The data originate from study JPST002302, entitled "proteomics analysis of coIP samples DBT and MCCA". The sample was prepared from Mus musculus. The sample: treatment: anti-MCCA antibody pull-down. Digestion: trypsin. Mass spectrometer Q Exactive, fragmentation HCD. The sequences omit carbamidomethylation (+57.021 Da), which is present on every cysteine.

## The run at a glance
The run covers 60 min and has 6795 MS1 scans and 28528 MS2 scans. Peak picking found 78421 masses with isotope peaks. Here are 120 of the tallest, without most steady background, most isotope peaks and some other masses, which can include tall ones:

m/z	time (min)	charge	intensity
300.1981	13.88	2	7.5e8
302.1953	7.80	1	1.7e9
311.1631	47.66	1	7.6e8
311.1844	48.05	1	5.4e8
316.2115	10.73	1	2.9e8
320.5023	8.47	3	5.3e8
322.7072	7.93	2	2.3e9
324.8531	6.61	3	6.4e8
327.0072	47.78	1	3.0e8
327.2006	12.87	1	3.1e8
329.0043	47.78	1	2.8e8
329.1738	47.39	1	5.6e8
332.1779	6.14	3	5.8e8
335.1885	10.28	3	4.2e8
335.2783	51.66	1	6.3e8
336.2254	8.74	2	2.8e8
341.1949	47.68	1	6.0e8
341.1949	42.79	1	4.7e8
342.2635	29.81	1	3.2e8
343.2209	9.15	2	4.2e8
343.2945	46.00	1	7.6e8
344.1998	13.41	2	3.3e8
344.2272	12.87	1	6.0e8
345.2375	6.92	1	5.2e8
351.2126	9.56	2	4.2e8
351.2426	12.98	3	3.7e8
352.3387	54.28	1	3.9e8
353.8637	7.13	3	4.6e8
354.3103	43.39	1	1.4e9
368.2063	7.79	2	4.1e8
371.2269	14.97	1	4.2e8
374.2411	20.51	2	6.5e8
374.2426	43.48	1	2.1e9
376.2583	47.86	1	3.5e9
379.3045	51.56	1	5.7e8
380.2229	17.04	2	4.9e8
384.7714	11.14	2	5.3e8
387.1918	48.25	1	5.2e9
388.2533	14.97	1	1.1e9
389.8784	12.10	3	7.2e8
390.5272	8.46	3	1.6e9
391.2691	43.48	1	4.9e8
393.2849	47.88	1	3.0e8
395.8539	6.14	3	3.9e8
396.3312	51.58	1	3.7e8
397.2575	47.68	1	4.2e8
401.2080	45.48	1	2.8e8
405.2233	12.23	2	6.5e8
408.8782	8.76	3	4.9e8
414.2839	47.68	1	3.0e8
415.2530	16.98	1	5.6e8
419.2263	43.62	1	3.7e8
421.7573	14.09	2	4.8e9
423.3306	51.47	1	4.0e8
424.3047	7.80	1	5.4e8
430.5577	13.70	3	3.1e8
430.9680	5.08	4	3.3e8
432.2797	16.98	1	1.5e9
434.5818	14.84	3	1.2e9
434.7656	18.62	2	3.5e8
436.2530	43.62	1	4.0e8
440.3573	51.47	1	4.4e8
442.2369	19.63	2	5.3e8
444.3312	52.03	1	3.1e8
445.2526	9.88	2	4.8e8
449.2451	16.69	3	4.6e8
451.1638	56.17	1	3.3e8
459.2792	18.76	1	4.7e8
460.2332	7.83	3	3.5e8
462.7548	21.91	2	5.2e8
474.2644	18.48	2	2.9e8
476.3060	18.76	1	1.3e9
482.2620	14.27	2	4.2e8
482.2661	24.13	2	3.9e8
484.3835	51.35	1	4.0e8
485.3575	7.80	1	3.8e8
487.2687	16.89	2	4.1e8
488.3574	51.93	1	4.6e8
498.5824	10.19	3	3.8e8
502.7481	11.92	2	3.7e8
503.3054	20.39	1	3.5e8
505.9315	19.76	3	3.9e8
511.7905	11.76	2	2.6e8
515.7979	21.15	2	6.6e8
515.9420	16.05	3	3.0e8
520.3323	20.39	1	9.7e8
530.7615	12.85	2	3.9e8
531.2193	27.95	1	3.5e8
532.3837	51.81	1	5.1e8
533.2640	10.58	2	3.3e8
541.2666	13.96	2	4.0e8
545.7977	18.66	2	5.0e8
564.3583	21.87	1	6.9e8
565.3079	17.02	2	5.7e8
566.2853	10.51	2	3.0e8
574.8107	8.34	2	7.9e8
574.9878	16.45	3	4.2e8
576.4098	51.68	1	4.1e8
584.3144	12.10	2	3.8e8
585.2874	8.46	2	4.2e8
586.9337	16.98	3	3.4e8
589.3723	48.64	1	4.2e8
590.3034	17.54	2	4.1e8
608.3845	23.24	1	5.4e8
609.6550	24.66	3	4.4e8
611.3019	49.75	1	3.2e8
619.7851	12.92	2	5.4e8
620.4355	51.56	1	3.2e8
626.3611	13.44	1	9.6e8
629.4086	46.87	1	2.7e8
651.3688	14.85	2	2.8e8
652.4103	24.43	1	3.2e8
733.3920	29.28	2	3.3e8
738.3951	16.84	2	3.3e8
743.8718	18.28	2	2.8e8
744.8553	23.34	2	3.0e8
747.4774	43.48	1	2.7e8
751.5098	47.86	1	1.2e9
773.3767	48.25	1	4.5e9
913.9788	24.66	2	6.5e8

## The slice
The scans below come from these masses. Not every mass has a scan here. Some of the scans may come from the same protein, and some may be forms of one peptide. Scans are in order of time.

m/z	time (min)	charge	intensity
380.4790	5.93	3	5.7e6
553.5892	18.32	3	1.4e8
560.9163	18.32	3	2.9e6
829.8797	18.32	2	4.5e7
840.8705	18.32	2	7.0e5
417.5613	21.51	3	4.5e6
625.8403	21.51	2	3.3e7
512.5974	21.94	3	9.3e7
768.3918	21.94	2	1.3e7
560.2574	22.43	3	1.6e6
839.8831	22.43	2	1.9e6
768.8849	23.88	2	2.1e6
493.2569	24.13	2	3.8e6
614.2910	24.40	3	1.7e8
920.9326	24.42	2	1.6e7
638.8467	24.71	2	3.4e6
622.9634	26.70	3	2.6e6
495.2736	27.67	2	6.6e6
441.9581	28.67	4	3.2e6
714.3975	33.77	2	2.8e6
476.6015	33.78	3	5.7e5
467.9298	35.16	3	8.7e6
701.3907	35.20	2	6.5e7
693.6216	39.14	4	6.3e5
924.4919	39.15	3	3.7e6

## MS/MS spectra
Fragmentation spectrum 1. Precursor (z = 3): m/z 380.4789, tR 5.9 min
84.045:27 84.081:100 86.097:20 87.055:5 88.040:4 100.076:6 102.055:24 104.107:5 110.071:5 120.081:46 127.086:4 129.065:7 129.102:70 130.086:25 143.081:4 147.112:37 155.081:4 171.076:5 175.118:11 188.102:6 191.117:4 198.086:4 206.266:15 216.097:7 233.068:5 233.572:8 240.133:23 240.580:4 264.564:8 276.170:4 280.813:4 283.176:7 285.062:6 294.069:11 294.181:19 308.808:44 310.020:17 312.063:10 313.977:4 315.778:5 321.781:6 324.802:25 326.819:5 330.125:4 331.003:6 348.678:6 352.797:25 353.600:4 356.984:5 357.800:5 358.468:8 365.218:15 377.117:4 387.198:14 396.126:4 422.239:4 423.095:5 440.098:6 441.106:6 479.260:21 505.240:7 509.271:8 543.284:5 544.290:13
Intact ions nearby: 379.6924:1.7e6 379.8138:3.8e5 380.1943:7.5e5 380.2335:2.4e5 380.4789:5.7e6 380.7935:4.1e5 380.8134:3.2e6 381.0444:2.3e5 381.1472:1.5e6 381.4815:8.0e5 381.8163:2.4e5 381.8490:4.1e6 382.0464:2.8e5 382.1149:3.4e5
Annotated peaks: 147.11 (y1 +K); 294.18 (y2 +F); 365.22 (y3 +A); 440.10 (b3 +EKE(fe)); 294.07 (b4++ +M(ox)); 129.10 (y1-H2O); 130.09 (y1-NH3); 276.17 (y2-H2O); 240.13 (b2-H2O); 285.06 (b4-H2O++); 102.06 (a1); 84.05 (Imm-E-H2O); 84.08 (Imm-K-NH3); 120.08 (Imm-F)
Match: EKEM(ox)TSAFK and an iron(III) ion in place of three protons (+52.911 Da), position not fixed by the fragments (confidence 0.90)
Source protein: Methylcrotonoyl-CoA carboxylase subunit alpha, mitochondrial (Mccc1, Q99MR8)

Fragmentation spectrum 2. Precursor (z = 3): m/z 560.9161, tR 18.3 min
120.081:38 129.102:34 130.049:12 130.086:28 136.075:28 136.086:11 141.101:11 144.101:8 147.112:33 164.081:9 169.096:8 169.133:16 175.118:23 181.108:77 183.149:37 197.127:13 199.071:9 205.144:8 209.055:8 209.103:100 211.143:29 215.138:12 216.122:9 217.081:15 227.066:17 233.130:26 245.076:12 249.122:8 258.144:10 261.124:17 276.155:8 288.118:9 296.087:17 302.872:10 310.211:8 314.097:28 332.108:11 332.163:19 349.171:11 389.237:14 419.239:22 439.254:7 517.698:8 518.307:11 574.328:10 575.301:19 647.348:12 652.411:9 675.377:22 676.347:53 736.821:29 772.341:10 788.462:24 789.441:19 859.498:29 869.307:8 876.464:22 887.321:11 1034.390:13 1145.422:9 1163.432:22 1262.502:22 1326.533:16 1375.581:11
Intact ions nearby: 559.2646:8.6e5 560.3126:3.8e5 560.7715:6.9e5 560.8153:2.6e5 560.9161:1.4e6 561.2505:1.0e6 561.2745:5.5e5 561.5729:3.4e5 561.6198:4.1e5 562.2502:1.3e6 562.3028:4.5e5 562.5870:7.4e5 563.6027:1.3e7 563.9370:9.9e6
Annotated peaks: 147.11 (y1 +K); 349.17 (y3 +SD); 887.32 (y7); 1034.39 (y8 +F); 517.70 (y8++); 1163.43 (y9 +E); 1262.50 (y10 +V); 1375.58 (y11 +L); 736.82 (y12++ +P); 772.34 (y13++ +A); 209.10 (b2 +HA); 419.24 (b4 +PL); 518.31 (b5 +V); 647.35 (b6 +E); 129.10 (y1-H2O); 130.09 (y1-NH3); 869.31 (y7-H2O); 1145.42 (y9-H2O); 181.11 (a2); 310.21 (PLV internal); 314.10 (ESD-H2O internal); 332.11 (ESD internal); 439.25 (PLVE internal); 120.08 (Imm-F)
Match: HAPLVEFEEEESDK with a sodium ion in place of a proton (+21.982 Da) (unlocalised) (confidence 0.90)
Source protein: Methylcrotonoyl-CoA carboxylase subunit alpha, mitochondrial (Mccc1, Q99MR8)

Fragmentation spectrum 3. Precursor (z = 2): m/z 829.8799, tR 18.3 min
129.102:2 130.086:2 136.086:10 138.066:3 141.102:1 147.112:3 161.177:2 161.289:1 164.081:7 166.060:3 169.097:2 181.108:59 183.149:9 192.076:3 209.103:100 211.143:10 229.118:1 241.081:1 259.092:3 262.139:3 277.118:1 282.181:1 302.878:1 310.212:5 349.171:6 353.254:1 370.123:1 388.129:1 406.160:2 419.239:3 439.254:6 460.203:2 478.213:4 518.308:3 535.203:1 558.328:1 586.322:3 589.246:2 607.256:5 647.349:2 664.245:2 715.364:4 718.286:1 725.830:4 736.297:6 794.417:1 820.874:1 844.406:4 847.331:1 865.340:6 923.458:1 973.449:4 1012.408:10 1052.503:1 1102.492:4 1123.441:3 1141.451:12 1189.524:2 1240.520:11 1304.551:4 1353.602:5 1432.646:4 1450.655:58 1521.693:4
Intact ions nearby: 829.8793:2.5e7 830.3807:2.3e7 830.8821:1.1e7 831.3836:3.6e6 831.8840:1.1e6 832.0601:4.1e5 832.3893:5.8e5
Relative to scan 2, this peptide measures about 21.98 Da lighter. Recurring here: that scan's b2, b4, b5, b6, y1 and y3. Shifted by that mass: scan 2's y7 to 865.34, y8 to 1012.41, y9 to 1141.45, y10 to 1240.52, y11 to 1353.60.
Annotated peaks: 147.11 (y1 +K); 262.14 (y2 +D); 349.17 (y3 +S); 478.21 (y4 +E); 607.26 (y5 +E); 736.30 (y6 +E); 865.34 (y7 +E); 1012.41 (y8 +F); 1141.45 (y9 +E); 1240.52 (y10 +V); 1353.60 (y11 +L); 1450.66 (y12 +P); 725.83 (y12++); 1521.69 (y13 +A); 209.10 (b2 +HA); 419.24 (b4 +PL); 518.31 (b5 +V); 647.35 (b6 +E); 794.42 (b7 +F); 923.46 (b8 +E); 1052.50 (b9 +E); 129.10 (y1-H2O); 130.09 (y1-NH3); 460.20 (y4-H2O); 589.25 (y5-H2O); 718.29 (y6-H2O); 847.33 (y7-H2O); 1123.44 (y9-H2O); 1432.65 (y12-H2O); 181.11 (a2); 820.87 (parent-H2O++); 141.10 (AP-CO internal); 169.10 (AP internal); 183.15 (PL-CO internal); 211.14 (PL internal); 229.12 (VE internal); 241.08 (EE-H2O internal); 259.09 (EE internal); 277.12 (EF internal); 282.18 (APL internal); 310.21 (PLV internal); 406.16 (EFE internal); 439.25 (PLVE internal); 535.20 (EFEE internal); 586.32 (PLVEF internal); 715.36 (PLVEFE internal)
Match: HAPLVEFEEEESDK (confidence 0.99)
Source protein: Methylcrotonoyl-CoA carboxylase subunit alpha, mitochondrial (Mccc1, Q99MR8)

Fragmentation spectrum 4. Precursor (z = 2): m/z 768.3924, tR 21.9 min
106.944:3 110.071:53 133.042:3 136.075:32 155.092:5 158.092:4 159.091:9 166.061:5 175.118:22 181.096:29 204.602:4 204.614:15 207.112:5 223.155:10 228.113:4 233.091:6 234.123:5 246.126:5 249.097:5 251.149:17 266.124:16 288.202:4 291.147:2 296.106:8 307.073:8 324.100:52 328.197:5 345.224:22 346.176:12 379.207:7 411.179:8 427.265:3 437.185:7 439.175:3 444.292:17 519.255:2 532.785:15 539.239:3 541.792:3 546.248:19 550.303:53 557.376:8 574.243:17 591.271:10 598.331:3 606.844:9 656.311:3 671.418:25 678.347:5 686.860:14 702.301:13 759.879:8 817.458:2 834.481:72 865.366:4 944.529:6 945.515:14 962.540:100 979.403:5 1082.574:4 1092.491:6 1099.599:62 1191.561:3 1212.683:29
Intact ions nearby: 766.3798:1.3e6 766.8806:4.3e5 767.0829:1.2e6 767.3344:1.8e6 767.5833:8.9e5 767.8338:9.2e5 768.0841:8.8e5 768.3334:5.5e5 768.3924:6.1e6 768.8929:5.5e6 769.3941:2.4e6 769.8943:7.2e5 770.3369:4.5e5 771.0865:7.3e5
Annotated peaks: 175.12 (y1 +R); 288.20 (y2 +L); 345.22 (y3 +G); 444.29 (y4 +V); 557.38 (y5 +I); 671.42 (y6 +N); 834.48 (y7 +Y); 962.54 (y8 +Q); 1099.60 (y9 +H); 550.30 (y9++); 1212.68 (y10 +L); 606.84 (y10++); 686.86 (y11++ +C); 324.10 (b2 +YC); 437.19 (b3 +L); 574.24 (b4 +H); 702.30 (b5 +Q); 865.37 (b6 +Y); 979.40 (b7 +N); 1092.49 (b8 +I); 1191.56 (b9 +V); 158.09 (y1-NH3); 328.20 (y3-NH3); 427.27 (y4-NH3); 817.46 (y7-NH3); 945.52 (y8-NH3); 1082.57 (y9-NH3); 541.79 (y9-NH3++); 598.33 (y10-NH3++); 678.35 (y11-NH3++); 296.11 (a2); 546.25 (a4); 759.88 (parent-NH3++); 223.16 (LH-CO internal); 251.15 (LH internal); 266.12 (HQ internal); 379.21 (LHQ internal); 411.18 (CLH internal); 519.26 (QYNI internal); 539.24 (CLHQ internal); 110.07 (Imm-H); 133.04 (Imm-C(cam)); 136.08 (Imm-Y)
Match: YCLHQYNIVGLR (confidence 0.99)
Source protein: Methylcrotonoyl-CoA carboxylase subunit alpha, mitochondrial (Mccc1, Q99MR8)

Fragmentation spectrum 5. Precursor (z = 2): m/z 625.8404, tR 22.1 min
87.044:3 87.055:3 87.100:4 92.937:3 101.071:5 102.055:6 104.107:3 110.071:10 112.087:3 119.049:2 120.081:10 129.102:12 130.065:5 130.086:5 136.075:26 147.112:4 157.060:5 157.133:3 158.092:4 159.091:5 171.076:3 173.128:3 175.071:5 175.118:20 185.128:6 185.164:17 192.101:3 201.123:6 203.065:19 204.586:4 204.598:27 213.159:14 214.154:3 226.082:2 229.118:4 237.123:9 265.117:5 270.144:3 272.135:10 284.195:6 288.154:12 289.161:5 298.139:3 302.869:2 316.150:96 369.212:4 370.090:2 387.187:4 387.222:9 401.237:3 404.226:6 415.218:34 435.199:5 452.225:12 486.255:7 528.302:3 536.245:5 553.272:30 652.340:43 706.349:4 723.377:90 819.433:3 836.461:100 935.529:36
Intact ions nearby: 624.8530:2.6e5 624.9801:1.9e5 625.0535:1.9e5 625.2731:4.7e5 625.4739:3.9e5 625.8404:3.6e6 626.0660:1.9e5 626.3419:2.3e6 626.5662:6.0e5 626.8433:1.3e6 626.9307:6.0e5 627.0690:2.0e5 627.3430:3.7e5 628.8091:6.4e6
Annotated peaks: 175.12 (y1 +R); 289.16 (y2 +N); 452.23 (y3 +Y); 553.27 (y4 +T); 652.34 (y5 +V); 723.38 (y6 +A); 836.46 (y7 +I); 935.53 (y8 +V); 203.07 (b2 +SD); 316.15 (b3 +I); 415.22 (b4 +V); 528.30 (b5 +I); 158.09 (y1-NH3); 272.14 (y2-NH3); 435.20 (y3-NH3); 536.25 (y4-NH3); 706.35 (y6-NH3); 819.43 (y7-NH3); 298.14 (b3-H2O); 175.07 (a2); 288.15 (a3); 387.22 (a4); 157.13 (IA-CO internal); 173.13 (VT-CO internal); 185.13 (IA internal); 185.16 (IV-CO internal); 201.12 (VT internal); 213.16 (IV internal); 229.12 (DI internal); 237.12 (TY-CO internal); 265.12 (TY internal); 284.20 (VIA internal); 87.06 (Imm-N); 112.09 (Imm-R-NH3); 136.08 (Imm-Y)
Match: SDIVIAVTYNR (confidence 0.99)
Source protein: Methylcrotonoyl-CoA carboxylase subunit alpha, mitochondrial (Mccc1, Q99MR8)

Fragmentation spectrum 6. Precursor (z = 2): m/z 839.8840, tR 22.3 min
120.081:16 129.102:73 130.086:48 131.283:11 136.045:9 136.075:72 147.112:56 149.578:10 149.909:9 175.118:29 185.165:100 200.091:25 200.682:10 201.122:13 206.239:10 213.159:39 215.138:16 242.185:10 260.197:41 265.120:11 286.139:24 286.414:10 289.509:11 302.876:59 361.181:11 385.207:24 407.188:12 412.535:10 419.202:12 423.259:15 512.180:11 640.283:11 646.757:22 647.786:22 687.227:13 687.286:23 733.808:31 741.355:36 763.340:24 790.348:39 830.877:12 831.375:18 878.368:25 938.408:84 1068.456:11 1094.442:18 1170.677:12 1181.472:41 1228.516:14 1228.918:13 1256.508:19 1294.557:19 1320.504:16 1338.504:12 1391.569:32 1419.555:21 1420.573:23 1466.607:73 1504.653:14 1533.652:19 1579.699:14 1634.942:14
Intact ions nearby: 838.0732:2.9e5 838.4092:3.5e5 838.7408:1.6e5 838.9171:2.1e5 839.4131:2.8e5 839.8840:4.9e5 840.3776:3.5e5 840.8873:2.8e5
Annotated peaks: 147.11 (y1 +K); 260.20 (y2 +L); 423.26 (y3 +Y); 741.36 (y6 +GCT); 878.37 (y7 +D(na)); 1094.44 (y9 +SE); 1181.47 (y10 +S); 1294.56 (y11 +L); 647.79 (y11++); 1466.61 (y13 +GD); 733.81 (y13++); 1579.70 (y14 +L); 790.35 (y14++); 213.16 (b2 +VL); 385.21 (b4 +GD); 938.41 (b9); 1256.51 (b12 +GCT); 1419.56 (b13 +Y); 129.10 (y1-H2O); 130.09 (y1-NH3); 1391.57 (y12-H2O); 185.17 (a2); 242.19 (a3); 1228.52 (a12); 830.88 (parent-H2O++); 831.38 (parent-NH3++); 201.12 (LS internal); 265.12 (TY internal); 286.14 (LGD internal); 136.08 (Imm-Y)
Match: VLGDLSSEDGCTYLK with a sodium ion in place of a proton (+21.982 Da) (unlocalised) (confidence 0.90)
Source protein: Methylcrotonoyl-CoA carboxylase subunit alpha, mitochondrial (Mccc1, Q99MR8)

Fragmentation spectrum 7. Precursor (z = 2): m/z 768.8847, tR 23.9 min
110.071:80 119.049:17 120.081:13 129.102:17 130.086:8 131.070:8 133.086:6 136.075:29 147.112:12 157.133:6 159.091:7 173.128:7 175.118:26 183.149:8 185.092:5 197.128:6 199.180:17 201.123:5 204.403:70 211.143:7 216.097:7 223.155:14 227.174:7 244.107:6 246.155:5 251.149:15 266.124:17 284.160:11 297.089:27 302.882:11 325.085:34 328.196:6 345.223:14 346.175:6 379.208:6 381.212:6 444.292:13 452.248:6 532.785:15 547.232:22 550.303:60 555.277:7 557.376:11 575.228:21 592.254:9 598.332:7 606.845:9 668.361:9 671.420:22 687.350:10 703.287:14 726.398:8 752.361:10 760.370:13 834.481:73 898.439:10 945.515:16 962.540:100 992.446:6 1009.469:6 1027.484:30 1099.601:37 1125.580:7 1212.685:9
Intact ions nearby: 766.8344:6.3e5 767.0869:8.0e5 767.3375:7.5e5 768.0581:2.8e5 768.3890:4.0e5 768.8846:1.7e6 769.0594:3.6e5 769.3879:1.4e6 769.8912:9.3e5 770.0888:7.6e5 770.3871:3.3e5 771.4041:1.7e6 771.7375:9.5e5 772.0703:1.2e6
Annotated peaks: none
Match: none found

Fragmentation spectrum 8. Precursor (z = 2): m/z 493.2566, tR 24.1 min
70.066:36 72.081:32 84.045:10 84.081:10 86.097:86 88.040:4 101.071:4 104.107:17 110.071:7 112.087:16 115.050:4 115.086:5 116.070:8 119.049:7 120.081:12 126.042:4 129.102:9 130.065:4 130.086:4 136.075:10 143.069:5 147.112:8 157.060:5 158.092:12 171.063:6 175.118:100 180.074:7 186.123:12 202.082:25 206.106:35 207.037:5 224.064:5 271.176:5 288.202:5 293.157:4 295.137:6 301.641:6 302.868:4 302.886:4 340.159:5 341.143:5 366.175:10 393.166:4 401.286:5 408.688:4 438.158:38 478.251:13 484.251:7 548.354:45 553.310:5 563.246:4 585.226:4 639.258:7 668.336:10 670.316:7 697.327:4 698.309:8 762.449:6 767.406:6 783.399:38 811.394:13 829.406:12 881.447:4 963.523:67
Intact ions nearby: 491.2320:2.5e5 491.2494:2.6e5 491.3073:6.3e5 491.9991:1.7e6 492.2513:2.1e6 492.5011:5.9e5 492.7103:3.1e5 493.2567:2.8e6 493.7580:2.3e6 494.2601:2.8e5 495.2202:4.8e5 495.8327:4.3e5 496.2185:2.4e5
Annotated peaks: 175.12 (y1 +R); 288.20 (y2 +L); 401.29 (y3 +L); 548.35 (y4 +F); 202.08 (b2 +SN); 438.16 (b4 +VD(na)); 585.23 (b5 +F); 698.31 (b6 +L); 811.39 (b7 +L); 158.09 (y1-NH3); 271.18 (y2-NH3); 668.34 (y5-NH3); 767.41 (y6-NH3); 881.45 (y7-NH3); 670.32 (a6); 783.40 (a7); 484.25 (parent-H2O++); 72.08 (Imm-V); 86.10 (Imm-L/I); 112.09 (Imm-R-NH3); 120.08 (Imm-F)
Match: SNVDFLLR with a sodium ion in place of a proton (+21.982 Da); the site is not settled (confidence 0.90)
Source protein: Methylcrotonoyl-CoA carboxylase subunit alpha, mitochondrial (Mccc1, Q99MR8)

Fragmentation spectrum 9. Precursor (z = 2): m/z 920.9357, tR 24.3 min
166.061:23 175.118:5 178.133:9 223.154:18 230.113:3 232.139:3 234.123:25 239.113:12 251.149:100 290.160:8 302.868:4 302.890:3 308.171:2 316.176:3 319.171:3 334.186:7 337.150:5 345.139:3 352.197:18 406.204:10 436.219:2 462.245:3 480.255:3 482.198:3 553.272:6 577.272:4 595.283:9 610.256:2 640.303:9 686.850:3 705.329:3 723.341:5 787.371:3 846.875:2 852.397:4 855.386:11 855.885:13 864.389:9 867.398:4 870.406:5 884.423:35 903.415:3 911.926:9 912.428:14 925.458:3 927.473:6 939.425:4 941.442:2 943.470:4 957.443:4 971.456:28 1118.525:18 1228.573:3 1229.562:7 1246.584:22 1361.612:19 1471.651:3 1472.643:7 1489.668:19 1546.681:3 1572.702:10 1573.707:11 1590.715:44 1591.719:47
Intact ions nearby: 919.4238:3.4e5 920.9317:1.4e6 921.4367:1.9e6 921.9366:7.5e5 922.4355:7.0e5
Annotated peaks: 175.12 (y1 +R); 232.14 (y2 +G); 319.17 (y3 +S); 406.20 (y4 +S); 553.27 (y5 +F); 640.30 (y6 +S); 787.37 (y7 +F); 884.42 (y8 +P); 971.46 (y9 +S); 1118.53 (y10 +F); 1246.58 (y11 +Q); 1361.61 (y12 +D); 1489.67 (y13 +Q); 1590.72 (y14 +T); 864.39 (y15++ +H); 251.15 (b2 +LH); 352.20 (b3 +T); 480.26 (b4 +Q); 595.28 (b5 +D); 723.34 (b6 +Q); 870.41 (b7 +F); 957.44 (b8 +S); 867.40 (y8-NH3); 1228.57 (y11-H2O); 1229.56 (y11-NH3); 1471.65 (y13-H2O); 1472.64 (y13-NH3); 1572.70 (y14-H2O); 855.39 (y15-H2O++); 334.19 (b3-H2O); 462.25 (b4-H2O); 577.27 (b5-H2O); 705.33 (b6-H2O); 852.40 (b7-H2O); 939.43 (b8-H2O); 1591.72 (b14-H2O); 223.15 (a2); 911.93 (parent-H2O++); 230.11 (TQ internal); 239.11 (HT internal); 345.14 (TQD internal); 482.20 (HTQD internal); 855.89 (y15-H2O++ 13C); 912.43 (parent-H2O++ 13C); 1573.71 (y14-H2O 13C)
Match: LHTQDQFSPFSFSSGR (confidence 0.99)
Source protein: Methylcrotonoyl-CoA carboxylase subunit alpha, mitochondrial (Mccc1, Q99MR8)

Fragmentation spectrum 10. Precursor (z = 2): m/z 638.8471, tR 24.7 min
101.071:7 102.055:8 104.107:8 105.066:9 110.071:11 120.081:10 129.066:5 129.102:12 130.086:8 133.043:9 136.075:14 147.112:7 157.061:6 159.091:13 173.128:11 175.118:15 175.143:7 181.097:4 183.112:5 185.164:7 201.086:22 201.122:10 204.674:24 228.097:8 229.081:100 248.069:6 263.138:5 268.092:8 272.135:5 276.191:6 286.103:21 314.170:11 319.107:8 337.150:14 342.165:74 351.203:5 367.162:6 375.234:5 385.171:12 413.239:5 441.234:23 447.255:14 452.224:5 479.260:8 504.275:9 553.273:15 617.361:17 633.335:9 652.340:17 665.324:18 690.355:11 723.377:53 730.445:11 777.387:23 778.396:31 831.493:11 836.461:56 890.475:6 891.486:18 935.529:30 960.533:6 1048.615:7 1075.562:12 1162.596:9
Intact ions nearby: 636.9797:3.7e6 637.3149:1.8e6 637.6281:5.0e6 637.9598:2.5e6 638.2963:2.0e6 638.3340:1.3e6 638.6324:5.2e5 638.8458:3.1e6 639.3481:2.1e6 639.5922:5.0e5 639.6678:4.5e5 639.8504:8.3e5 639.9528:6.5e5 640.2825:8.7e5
Compared with scan 5, the neutral mass is about 26.01 Da heavier. Recurring here: that scan's y1, y3, y4, y5, y6, y7 and y8. Moved by the same mass: scan 5's b2 to 229.08, b3 to 342.17, b4 to 441.23.
Annotated peaks: 175.12 (y1 +R); 452.22 (y3 +YN); 553.27 (y4 +T); 652.34 (y5 +V); 723.38 (y6 +A); 836.46 (y7 +I); 935.53 (y8 +V); 1048.62 (y9 +I); 229.08 (b2 +(+26)-SD); 342.17 (b3 +I); 441.23 (b4 +V); 272.14 (y2-NH3); 201.09 (a2); 314.17 (a3); 413.24 (a4); 173.13 (VT-CO internal); 183.11 (VT-H2O internal); 201.12 (VT internal); 136.08 (Imm-Y)
Match: (+26)-SDIVIAVTYNR (confidence 0.85)
Source protein: Methylcrotonoyl-CoA carboxylase subunit alpha, mitochondrial (Mccc1, Q99MR8)

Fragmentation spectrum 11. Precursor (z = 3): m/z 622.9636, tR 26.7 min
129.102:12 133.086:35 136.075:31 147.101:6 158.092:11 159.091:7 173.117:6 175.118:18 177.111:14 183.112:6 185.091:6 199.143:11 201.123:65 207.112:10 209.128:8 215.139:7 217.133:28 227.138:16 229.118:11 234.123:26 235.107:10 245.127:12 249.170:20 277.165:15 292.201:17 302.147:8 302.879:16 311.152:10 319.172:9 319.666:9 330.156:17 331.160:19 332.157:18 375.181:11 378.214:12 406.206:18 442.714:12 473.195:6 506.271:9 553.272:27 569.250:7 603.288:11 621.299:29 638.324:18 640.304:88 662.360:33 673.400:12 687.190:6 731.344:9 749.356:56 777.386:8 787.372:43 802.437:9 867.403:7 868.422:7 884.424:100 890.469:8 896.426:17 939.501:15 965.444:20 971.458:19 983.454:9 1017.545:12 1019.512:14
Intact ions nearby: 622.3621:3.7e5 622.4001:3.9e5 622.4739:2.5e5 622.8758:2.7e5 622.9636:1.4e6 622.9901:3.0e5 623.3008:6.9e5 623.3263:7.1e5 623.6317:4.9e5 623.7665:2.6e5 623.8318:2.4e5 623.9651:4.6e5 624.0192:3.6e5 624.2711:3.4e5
Compared with scan 9, the neutral mass is about 26.01 Da heavier. Recurring here: that scan's y1, y3, y4, y5, y6, y7, y8 and y9. Shifted by that mass: scan 9's b2 to 277.17, b3 to 378.21, b4 to 506.27, b5 to 621.30, b6 to 749.36.
Annotated peaks: 175.12 (y1 +R); 319.17 (y3 +SG); 406.21 (y4 +S); 553.27 (y5 +F); 640.30 (y6 +S); 787.37 (y7 +F); 884.42 (y8 +P); 442.71 (y8++); 971.46 (y9 +S); 277.17 (b2 +(+26)-LH); 378.21 (b3 +T); 506.27 (b4 +Q); 621.30 (b5 +D); 311.15 (b5++); 749.36 (b6 +Q); 375.18 (b6++); 896.43 (b7 +F); 983.45 (b8 +S); 731.34 (b12++); 158.09 (y1-NH3); 302.15 (y3-NH3); 867.40 (y8-NH3); 245.13 (b4-NH3++); 603.29 (b5-H2O); 965.44 (b8-H2O); 249.17 (a2); 185.09 (SP internal); 207.11 (FS-CO internal); 235.11 (FS internal); 332.16 (FSP internal); 473.20 (TQDQ internal)
Match: (+26)-LHTQDQFSPFSFSSGR (confidence 0.85)
Source protein: Methylcrotonoyl-CoA carboxylase subunit alpha, mitochondrial (Mccc1, Q99MR8)

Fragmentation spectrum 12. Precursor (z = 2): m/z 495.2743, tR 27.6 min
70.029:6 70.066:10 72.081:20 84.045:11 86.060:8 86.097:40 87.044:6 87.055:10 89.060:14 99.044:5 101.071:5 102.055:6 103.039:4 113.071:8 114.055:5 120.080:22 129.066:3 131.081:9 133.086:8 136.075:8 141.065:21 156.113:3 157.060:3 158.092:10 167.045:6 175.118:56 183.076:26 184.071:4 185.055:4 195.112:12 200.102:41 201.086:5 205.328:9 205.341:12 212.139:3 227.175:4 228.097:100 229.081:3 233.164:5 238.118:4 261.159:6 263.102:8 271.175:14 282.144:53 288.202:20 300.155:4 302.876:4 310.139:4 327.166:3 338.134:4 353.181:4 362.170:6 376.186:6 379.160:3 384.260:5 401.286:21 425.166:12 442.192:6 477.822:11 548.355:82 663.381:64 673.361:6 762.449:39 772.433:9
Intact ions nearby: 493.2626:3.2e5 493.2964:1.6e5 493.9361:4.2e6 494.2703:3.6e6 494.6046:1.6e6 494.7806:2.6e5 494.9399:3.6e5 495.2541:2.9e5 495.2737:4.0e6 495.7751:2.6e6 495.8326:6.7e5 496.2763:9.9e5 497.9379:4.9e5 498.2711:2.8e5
Against scan 8, this peptide measures about 4.04 Da heavier. The peaks in common include scan 8's y1, y2, y3 and y4. Shifted by that mass: scan 8's b4 to 442.19.
Annotated peaks: 175.12 (y1 +R); 288.20 (y2 +L); 401.29 (y3 +L); 548.36 (y4 +F); 663.38 (y5 +D); 762.45 (y6 +V); 114.06 (b1 +(+26)-S); 228.10 (b2 +N); 327.17 (b3 +V); 442.19 (b4 +D); 158.09 (y1-NH3); 271.18 (y2-NH3); 384.26 (y3-NH3); 310.14 (b3-NH3); 425.17 (b4-NH3); 86.06 (a1); 200.10 (a2); 227.18 (LL internal); 233.16 (FL-CO internal); 261.16 (FL internal); 263.10 (DF internal); 362.17 (VDF internal); 376.19 (DFL internal); 72.08 (Imm-V); 86.10 (Imm-L/I); 87.06 (Imm-N); 120.08 (Imm-F)
Match: (+26)-SNVDFLLR (confidence 0.85)
Source protein: Methylcrotonoyl-CoA carboxylase subunit alpha, mitochondrial (Mccc1, Q99MR8)

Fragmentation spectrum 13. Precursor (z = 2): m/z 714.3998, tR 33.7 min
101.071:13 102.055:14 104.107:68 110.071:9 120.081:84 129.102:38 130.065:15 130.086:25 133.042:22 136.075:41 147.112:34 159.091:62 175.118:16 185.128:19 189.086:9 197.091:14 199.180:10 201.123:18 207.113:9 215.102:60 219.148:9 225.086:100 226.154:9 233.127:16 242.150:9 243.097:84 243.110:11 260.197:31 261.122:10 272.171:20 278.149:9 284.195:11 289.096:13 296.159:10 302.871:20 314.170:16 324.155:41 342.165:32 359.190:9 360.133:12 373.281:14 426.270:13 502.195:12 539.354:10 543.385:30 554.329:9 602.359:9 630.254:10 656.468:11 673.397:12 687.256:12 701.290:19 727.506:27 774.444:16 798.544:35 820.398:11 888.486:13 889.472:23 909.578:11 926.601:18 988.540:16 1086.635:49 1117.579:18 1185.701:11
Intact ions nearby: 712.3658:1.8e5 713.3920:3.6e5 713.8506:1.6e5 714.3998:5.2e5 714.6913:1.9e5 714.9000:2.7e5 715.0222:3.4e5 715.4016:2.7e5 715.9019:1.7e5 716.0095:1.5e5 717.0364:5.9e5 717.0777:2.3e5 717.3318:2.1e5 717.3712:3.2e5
Annotated peaks: 147.11 (y1 +K); 260.20 (y2 +L); 373.28 (y3 +I); 543.39 (y5 +GL); 656.47 (y6 +L); 727.51 (y7 +A); 798.54 (y8 +A); 926.60 (y9 +Q); 1086.64 (y10 +C); 1185.70 (y11 +V); 243.10 (b2 +(+26)-ES); 342.17 (b3 +V); 502.20 (b4 +C); 630.25 (b5 +Q); 701.29 (b6 +A); 129.10 (y1-H2O); 130.09 (y1-NH3); 909.58 (y9-NH3); 225.09 (b2-H2O); 324.16 (b3-H2O); 215.10 (a2); 314.17 (a3); 185.13 (AL internal); 242.15 (ALG internal); 284.20 (LGL internal); 289.10 (CQ internal); 360.13 (CQA internal); 101.07 (Imm-Q); 102.06 (Imm-E); 133.04 (Imm-C(cam))
Match: (+26)-ESVCQAALGLILK (confidence 0.90)
Source protein: Methylcrotonoyl-CoA carboxylase subunit alpha, mitochondrial (Mccc1, Q99MR8)

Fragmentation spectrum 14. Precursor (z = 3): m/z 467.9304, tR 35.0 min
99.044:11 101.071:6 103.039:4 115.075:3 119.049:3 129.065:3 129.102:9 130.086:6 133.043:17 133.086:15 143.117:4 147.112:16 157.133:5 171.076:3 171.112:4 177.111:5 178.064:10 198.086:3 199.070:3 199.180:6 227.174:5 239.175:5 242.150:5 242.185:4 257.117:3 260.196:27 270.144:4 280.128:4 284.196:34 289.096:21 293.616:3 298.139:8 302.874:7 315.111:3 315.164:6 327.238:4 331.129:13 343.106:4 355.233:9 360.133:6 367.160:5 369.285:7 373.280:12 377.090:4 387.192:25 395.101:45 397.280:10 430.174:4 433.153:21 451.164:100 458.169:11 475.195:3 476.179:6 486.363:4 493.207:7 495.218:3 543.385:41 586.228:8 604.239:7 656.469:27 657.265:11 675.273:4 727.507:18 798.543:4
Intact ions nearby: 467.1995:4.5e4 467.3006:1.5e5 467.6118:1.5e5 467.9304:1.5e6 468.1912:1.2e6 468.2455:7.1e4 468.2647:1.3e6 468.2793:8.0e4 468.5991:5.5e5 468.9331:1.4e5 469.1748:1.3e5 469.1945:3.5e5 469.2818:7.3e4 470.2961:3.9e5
Compared with scan 13, this peptide measures about 26.02 Da lighter. The peaks in common include scan 13's y1, y2, y3, y5, y6, y7 and y8. Shifted by that mass: that scan's b4 to 476.18, b5 to 604.24, b6 to 675.27.
Annotated peaks: 147.11 (y1 +K); 260.20 (y2 +L); 373.28 (y3 +I); 486.36 (y4 +L); 543.39 (y5 +G); 656.47 (y6 +L); 727.51 (y7 +A); 798.54 (y8 +A); 476.18 (b4); 604.24 (b5 +Q); 675.27 (b6 +A); 129.10 (y1-H2O); 130.09 (y1-NH3); 242.19 (y2-H2O); 199.07 (b2-H2O); 298.14 (b3-H2O); 458.17 (b4-H2O); 586.23 (b5-H2O); 657.27 (b6-H2O); 242.15 (ALG internal); 284.20 (LGL internal); 355.23 (ALGL internal); 360.13 (CQA internal); 397.28 (LGLI internal); 475.20 (SVCQ internal); 101.07 (Imm-Q); 133.04 (Imm-C(cam))
Match: ESVCQAALGLILK (confidence 0.99)
Source protein: Methylcrotonoyl-CoA carboxylase subunit alpha, mitochondrial (Mccc1, Q99MR8)

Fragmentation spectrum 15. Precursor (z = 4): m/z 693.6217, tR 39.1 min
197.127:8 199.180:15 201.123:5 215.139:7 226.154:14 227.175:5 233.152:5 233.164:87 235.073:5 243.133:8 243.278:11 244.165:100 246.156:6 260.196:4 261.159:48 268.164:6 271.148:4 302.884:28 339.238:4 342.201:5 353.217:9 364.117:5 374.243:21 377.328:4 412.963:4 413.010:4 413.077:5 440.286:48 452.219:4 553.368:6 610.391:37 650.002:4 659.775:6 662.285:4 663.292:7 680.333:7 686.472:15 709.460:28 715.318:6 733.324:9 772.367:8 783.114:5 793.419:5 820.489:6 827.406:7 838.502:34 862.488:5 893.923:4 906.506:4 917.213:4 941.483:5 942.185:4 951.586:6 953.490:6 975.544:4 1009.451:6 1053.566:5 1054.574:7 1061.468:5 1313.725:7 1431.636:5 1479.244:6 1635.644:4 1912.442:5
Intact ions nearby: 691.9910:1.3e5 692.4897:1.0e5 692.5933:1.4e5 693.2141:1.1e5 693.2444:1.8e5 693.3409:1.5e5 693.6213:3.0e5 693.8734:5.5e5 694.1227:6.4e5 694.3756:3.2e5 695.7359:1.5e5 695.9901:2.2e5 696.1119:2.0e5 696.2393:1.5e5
Annotated peaks: 244.17 (y2 +PK); 440.29 (y4 +PV); 553.37 (y5 +I); 610.39 (y6 +G); 709.46 (y7 +V); 838.50 (y8 +E); 951.59 (y9 +I); 261.16 (b2 +FI); 374.24 (b3 +L); 1053.57 (b9); 1313.73 (b11 +LF); 226.15 (y2-H2O); 820.49 (y8-H2O); 233.16 (a2); 197.13 (PV internal); 199.18 (IL-CO internal); 201.12 (TV internal); 215.14 (IE-CO internal); 227.18 (IL internal); 235.07 (SM(ox) internal); 243.13 (IE internal); 268.16 (GIP internal); 342.20 (LLD internal); 364.12 (SM(ox)E internal); 1054.57 (b9 13C)
Match: FILLDNTVHLFSM(ox)EGSIEVGIPVPK (confidence 0.90)
Source protein: Methylcrotonoyl-CoA carboxylase subunit alpha, mitochondrial (Mccc1, Q99MR8)

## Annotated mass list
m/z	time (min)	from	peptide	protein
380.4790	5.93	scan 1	EKEM(ox)TSAFK and an iron(III) ion in place of three protons (+52.911 Da), position not fixed by the fragments	Mccc1
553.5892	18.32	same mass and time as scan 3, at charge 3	HAPLVEFEEEESDK	Mccc1
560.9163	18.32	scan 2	HAPLVEFEEEESDK + a sodium ion in place of a proton (+21.982 Da) (site open)	Mccc1
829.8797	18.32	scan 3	HAPLVEFEEEESDK	Mccc1
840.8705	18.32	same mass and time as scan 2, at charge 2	HAPLVEFEEEESDK + a sodium ion in place of a proton (+21.982 Da) (site open)	Mccc1
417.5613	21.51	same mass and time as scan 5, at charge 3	SDIVIAVTYNR	Mccc1
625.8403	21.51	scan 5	SDIVIAVTYNR	Mccc1
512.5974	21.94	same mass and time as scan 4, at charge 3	YCLHQYNIVGLR	Mccc1
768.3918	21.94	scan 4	YCLHQYNIVGLR	Mccc1
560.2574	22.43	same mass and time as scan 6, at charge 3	VLGDLSSEDGCTYLK with a sodium ion in place of a proton (+21.982 Da) (unlocalised)	Mccc1
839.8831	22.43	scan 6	VLGDLSSEDGCTYLK plus a sodium ion in place of a proton (+21.982 Da), site not determined	Mccc1
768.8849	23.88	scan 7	not assigned	-
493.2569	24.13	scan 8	SNVDFLLR plus a sodium ion in place of a proton (+21.982 Da), site not determined	Mccc1
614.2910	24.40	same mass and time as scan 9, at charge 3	LHTQDQFSPFSFSSGR	Mccc1
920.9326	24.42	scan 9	LHTQDQFSPFSFSSGR	Mccc1
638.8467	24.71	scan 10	(+26)-SDIVIAVTYNR	Mccc1
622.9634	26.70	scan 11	(+26)-LHTQDQFSPFSFSSGR	Mccc1
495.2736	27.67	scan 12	(+26)-SNVDFLLR	Mccc1
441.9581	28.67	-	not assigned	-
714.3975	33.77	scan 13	(+26)-ESVCQAALGLILK	Mccc1
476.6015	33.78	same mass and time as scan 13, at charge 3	(+26)-ESVCQAALGLILK	Mccc1
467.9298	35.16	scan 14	ESVCQAALGLILK	Mccc1
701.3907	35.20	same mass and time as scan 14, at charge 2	ESVCQAALGLILK	Mccc1
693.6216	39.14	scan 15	FILLDNTVHLFSM(ox)EGSIEVGIPVPK	Mccc1
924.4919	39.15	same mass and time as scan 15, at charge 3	FILLDNTVHLFSM(ox)EGSIEVGIPVPK	Mccc1

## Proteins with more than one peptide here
- Scans 1, 2, 3, 4, 5, 6, 8, 9, 10, 11, 12, 13, 14 and 15: 9 peptides of Methylcrotonoyl-CoA carboxylase subunit alpha, mitochondrial (Mccc1, Q99MR8). These scans cover residues 449-468, 502-539, 556-566, 581-595, 607-631 and 704-717 of its 717 residues.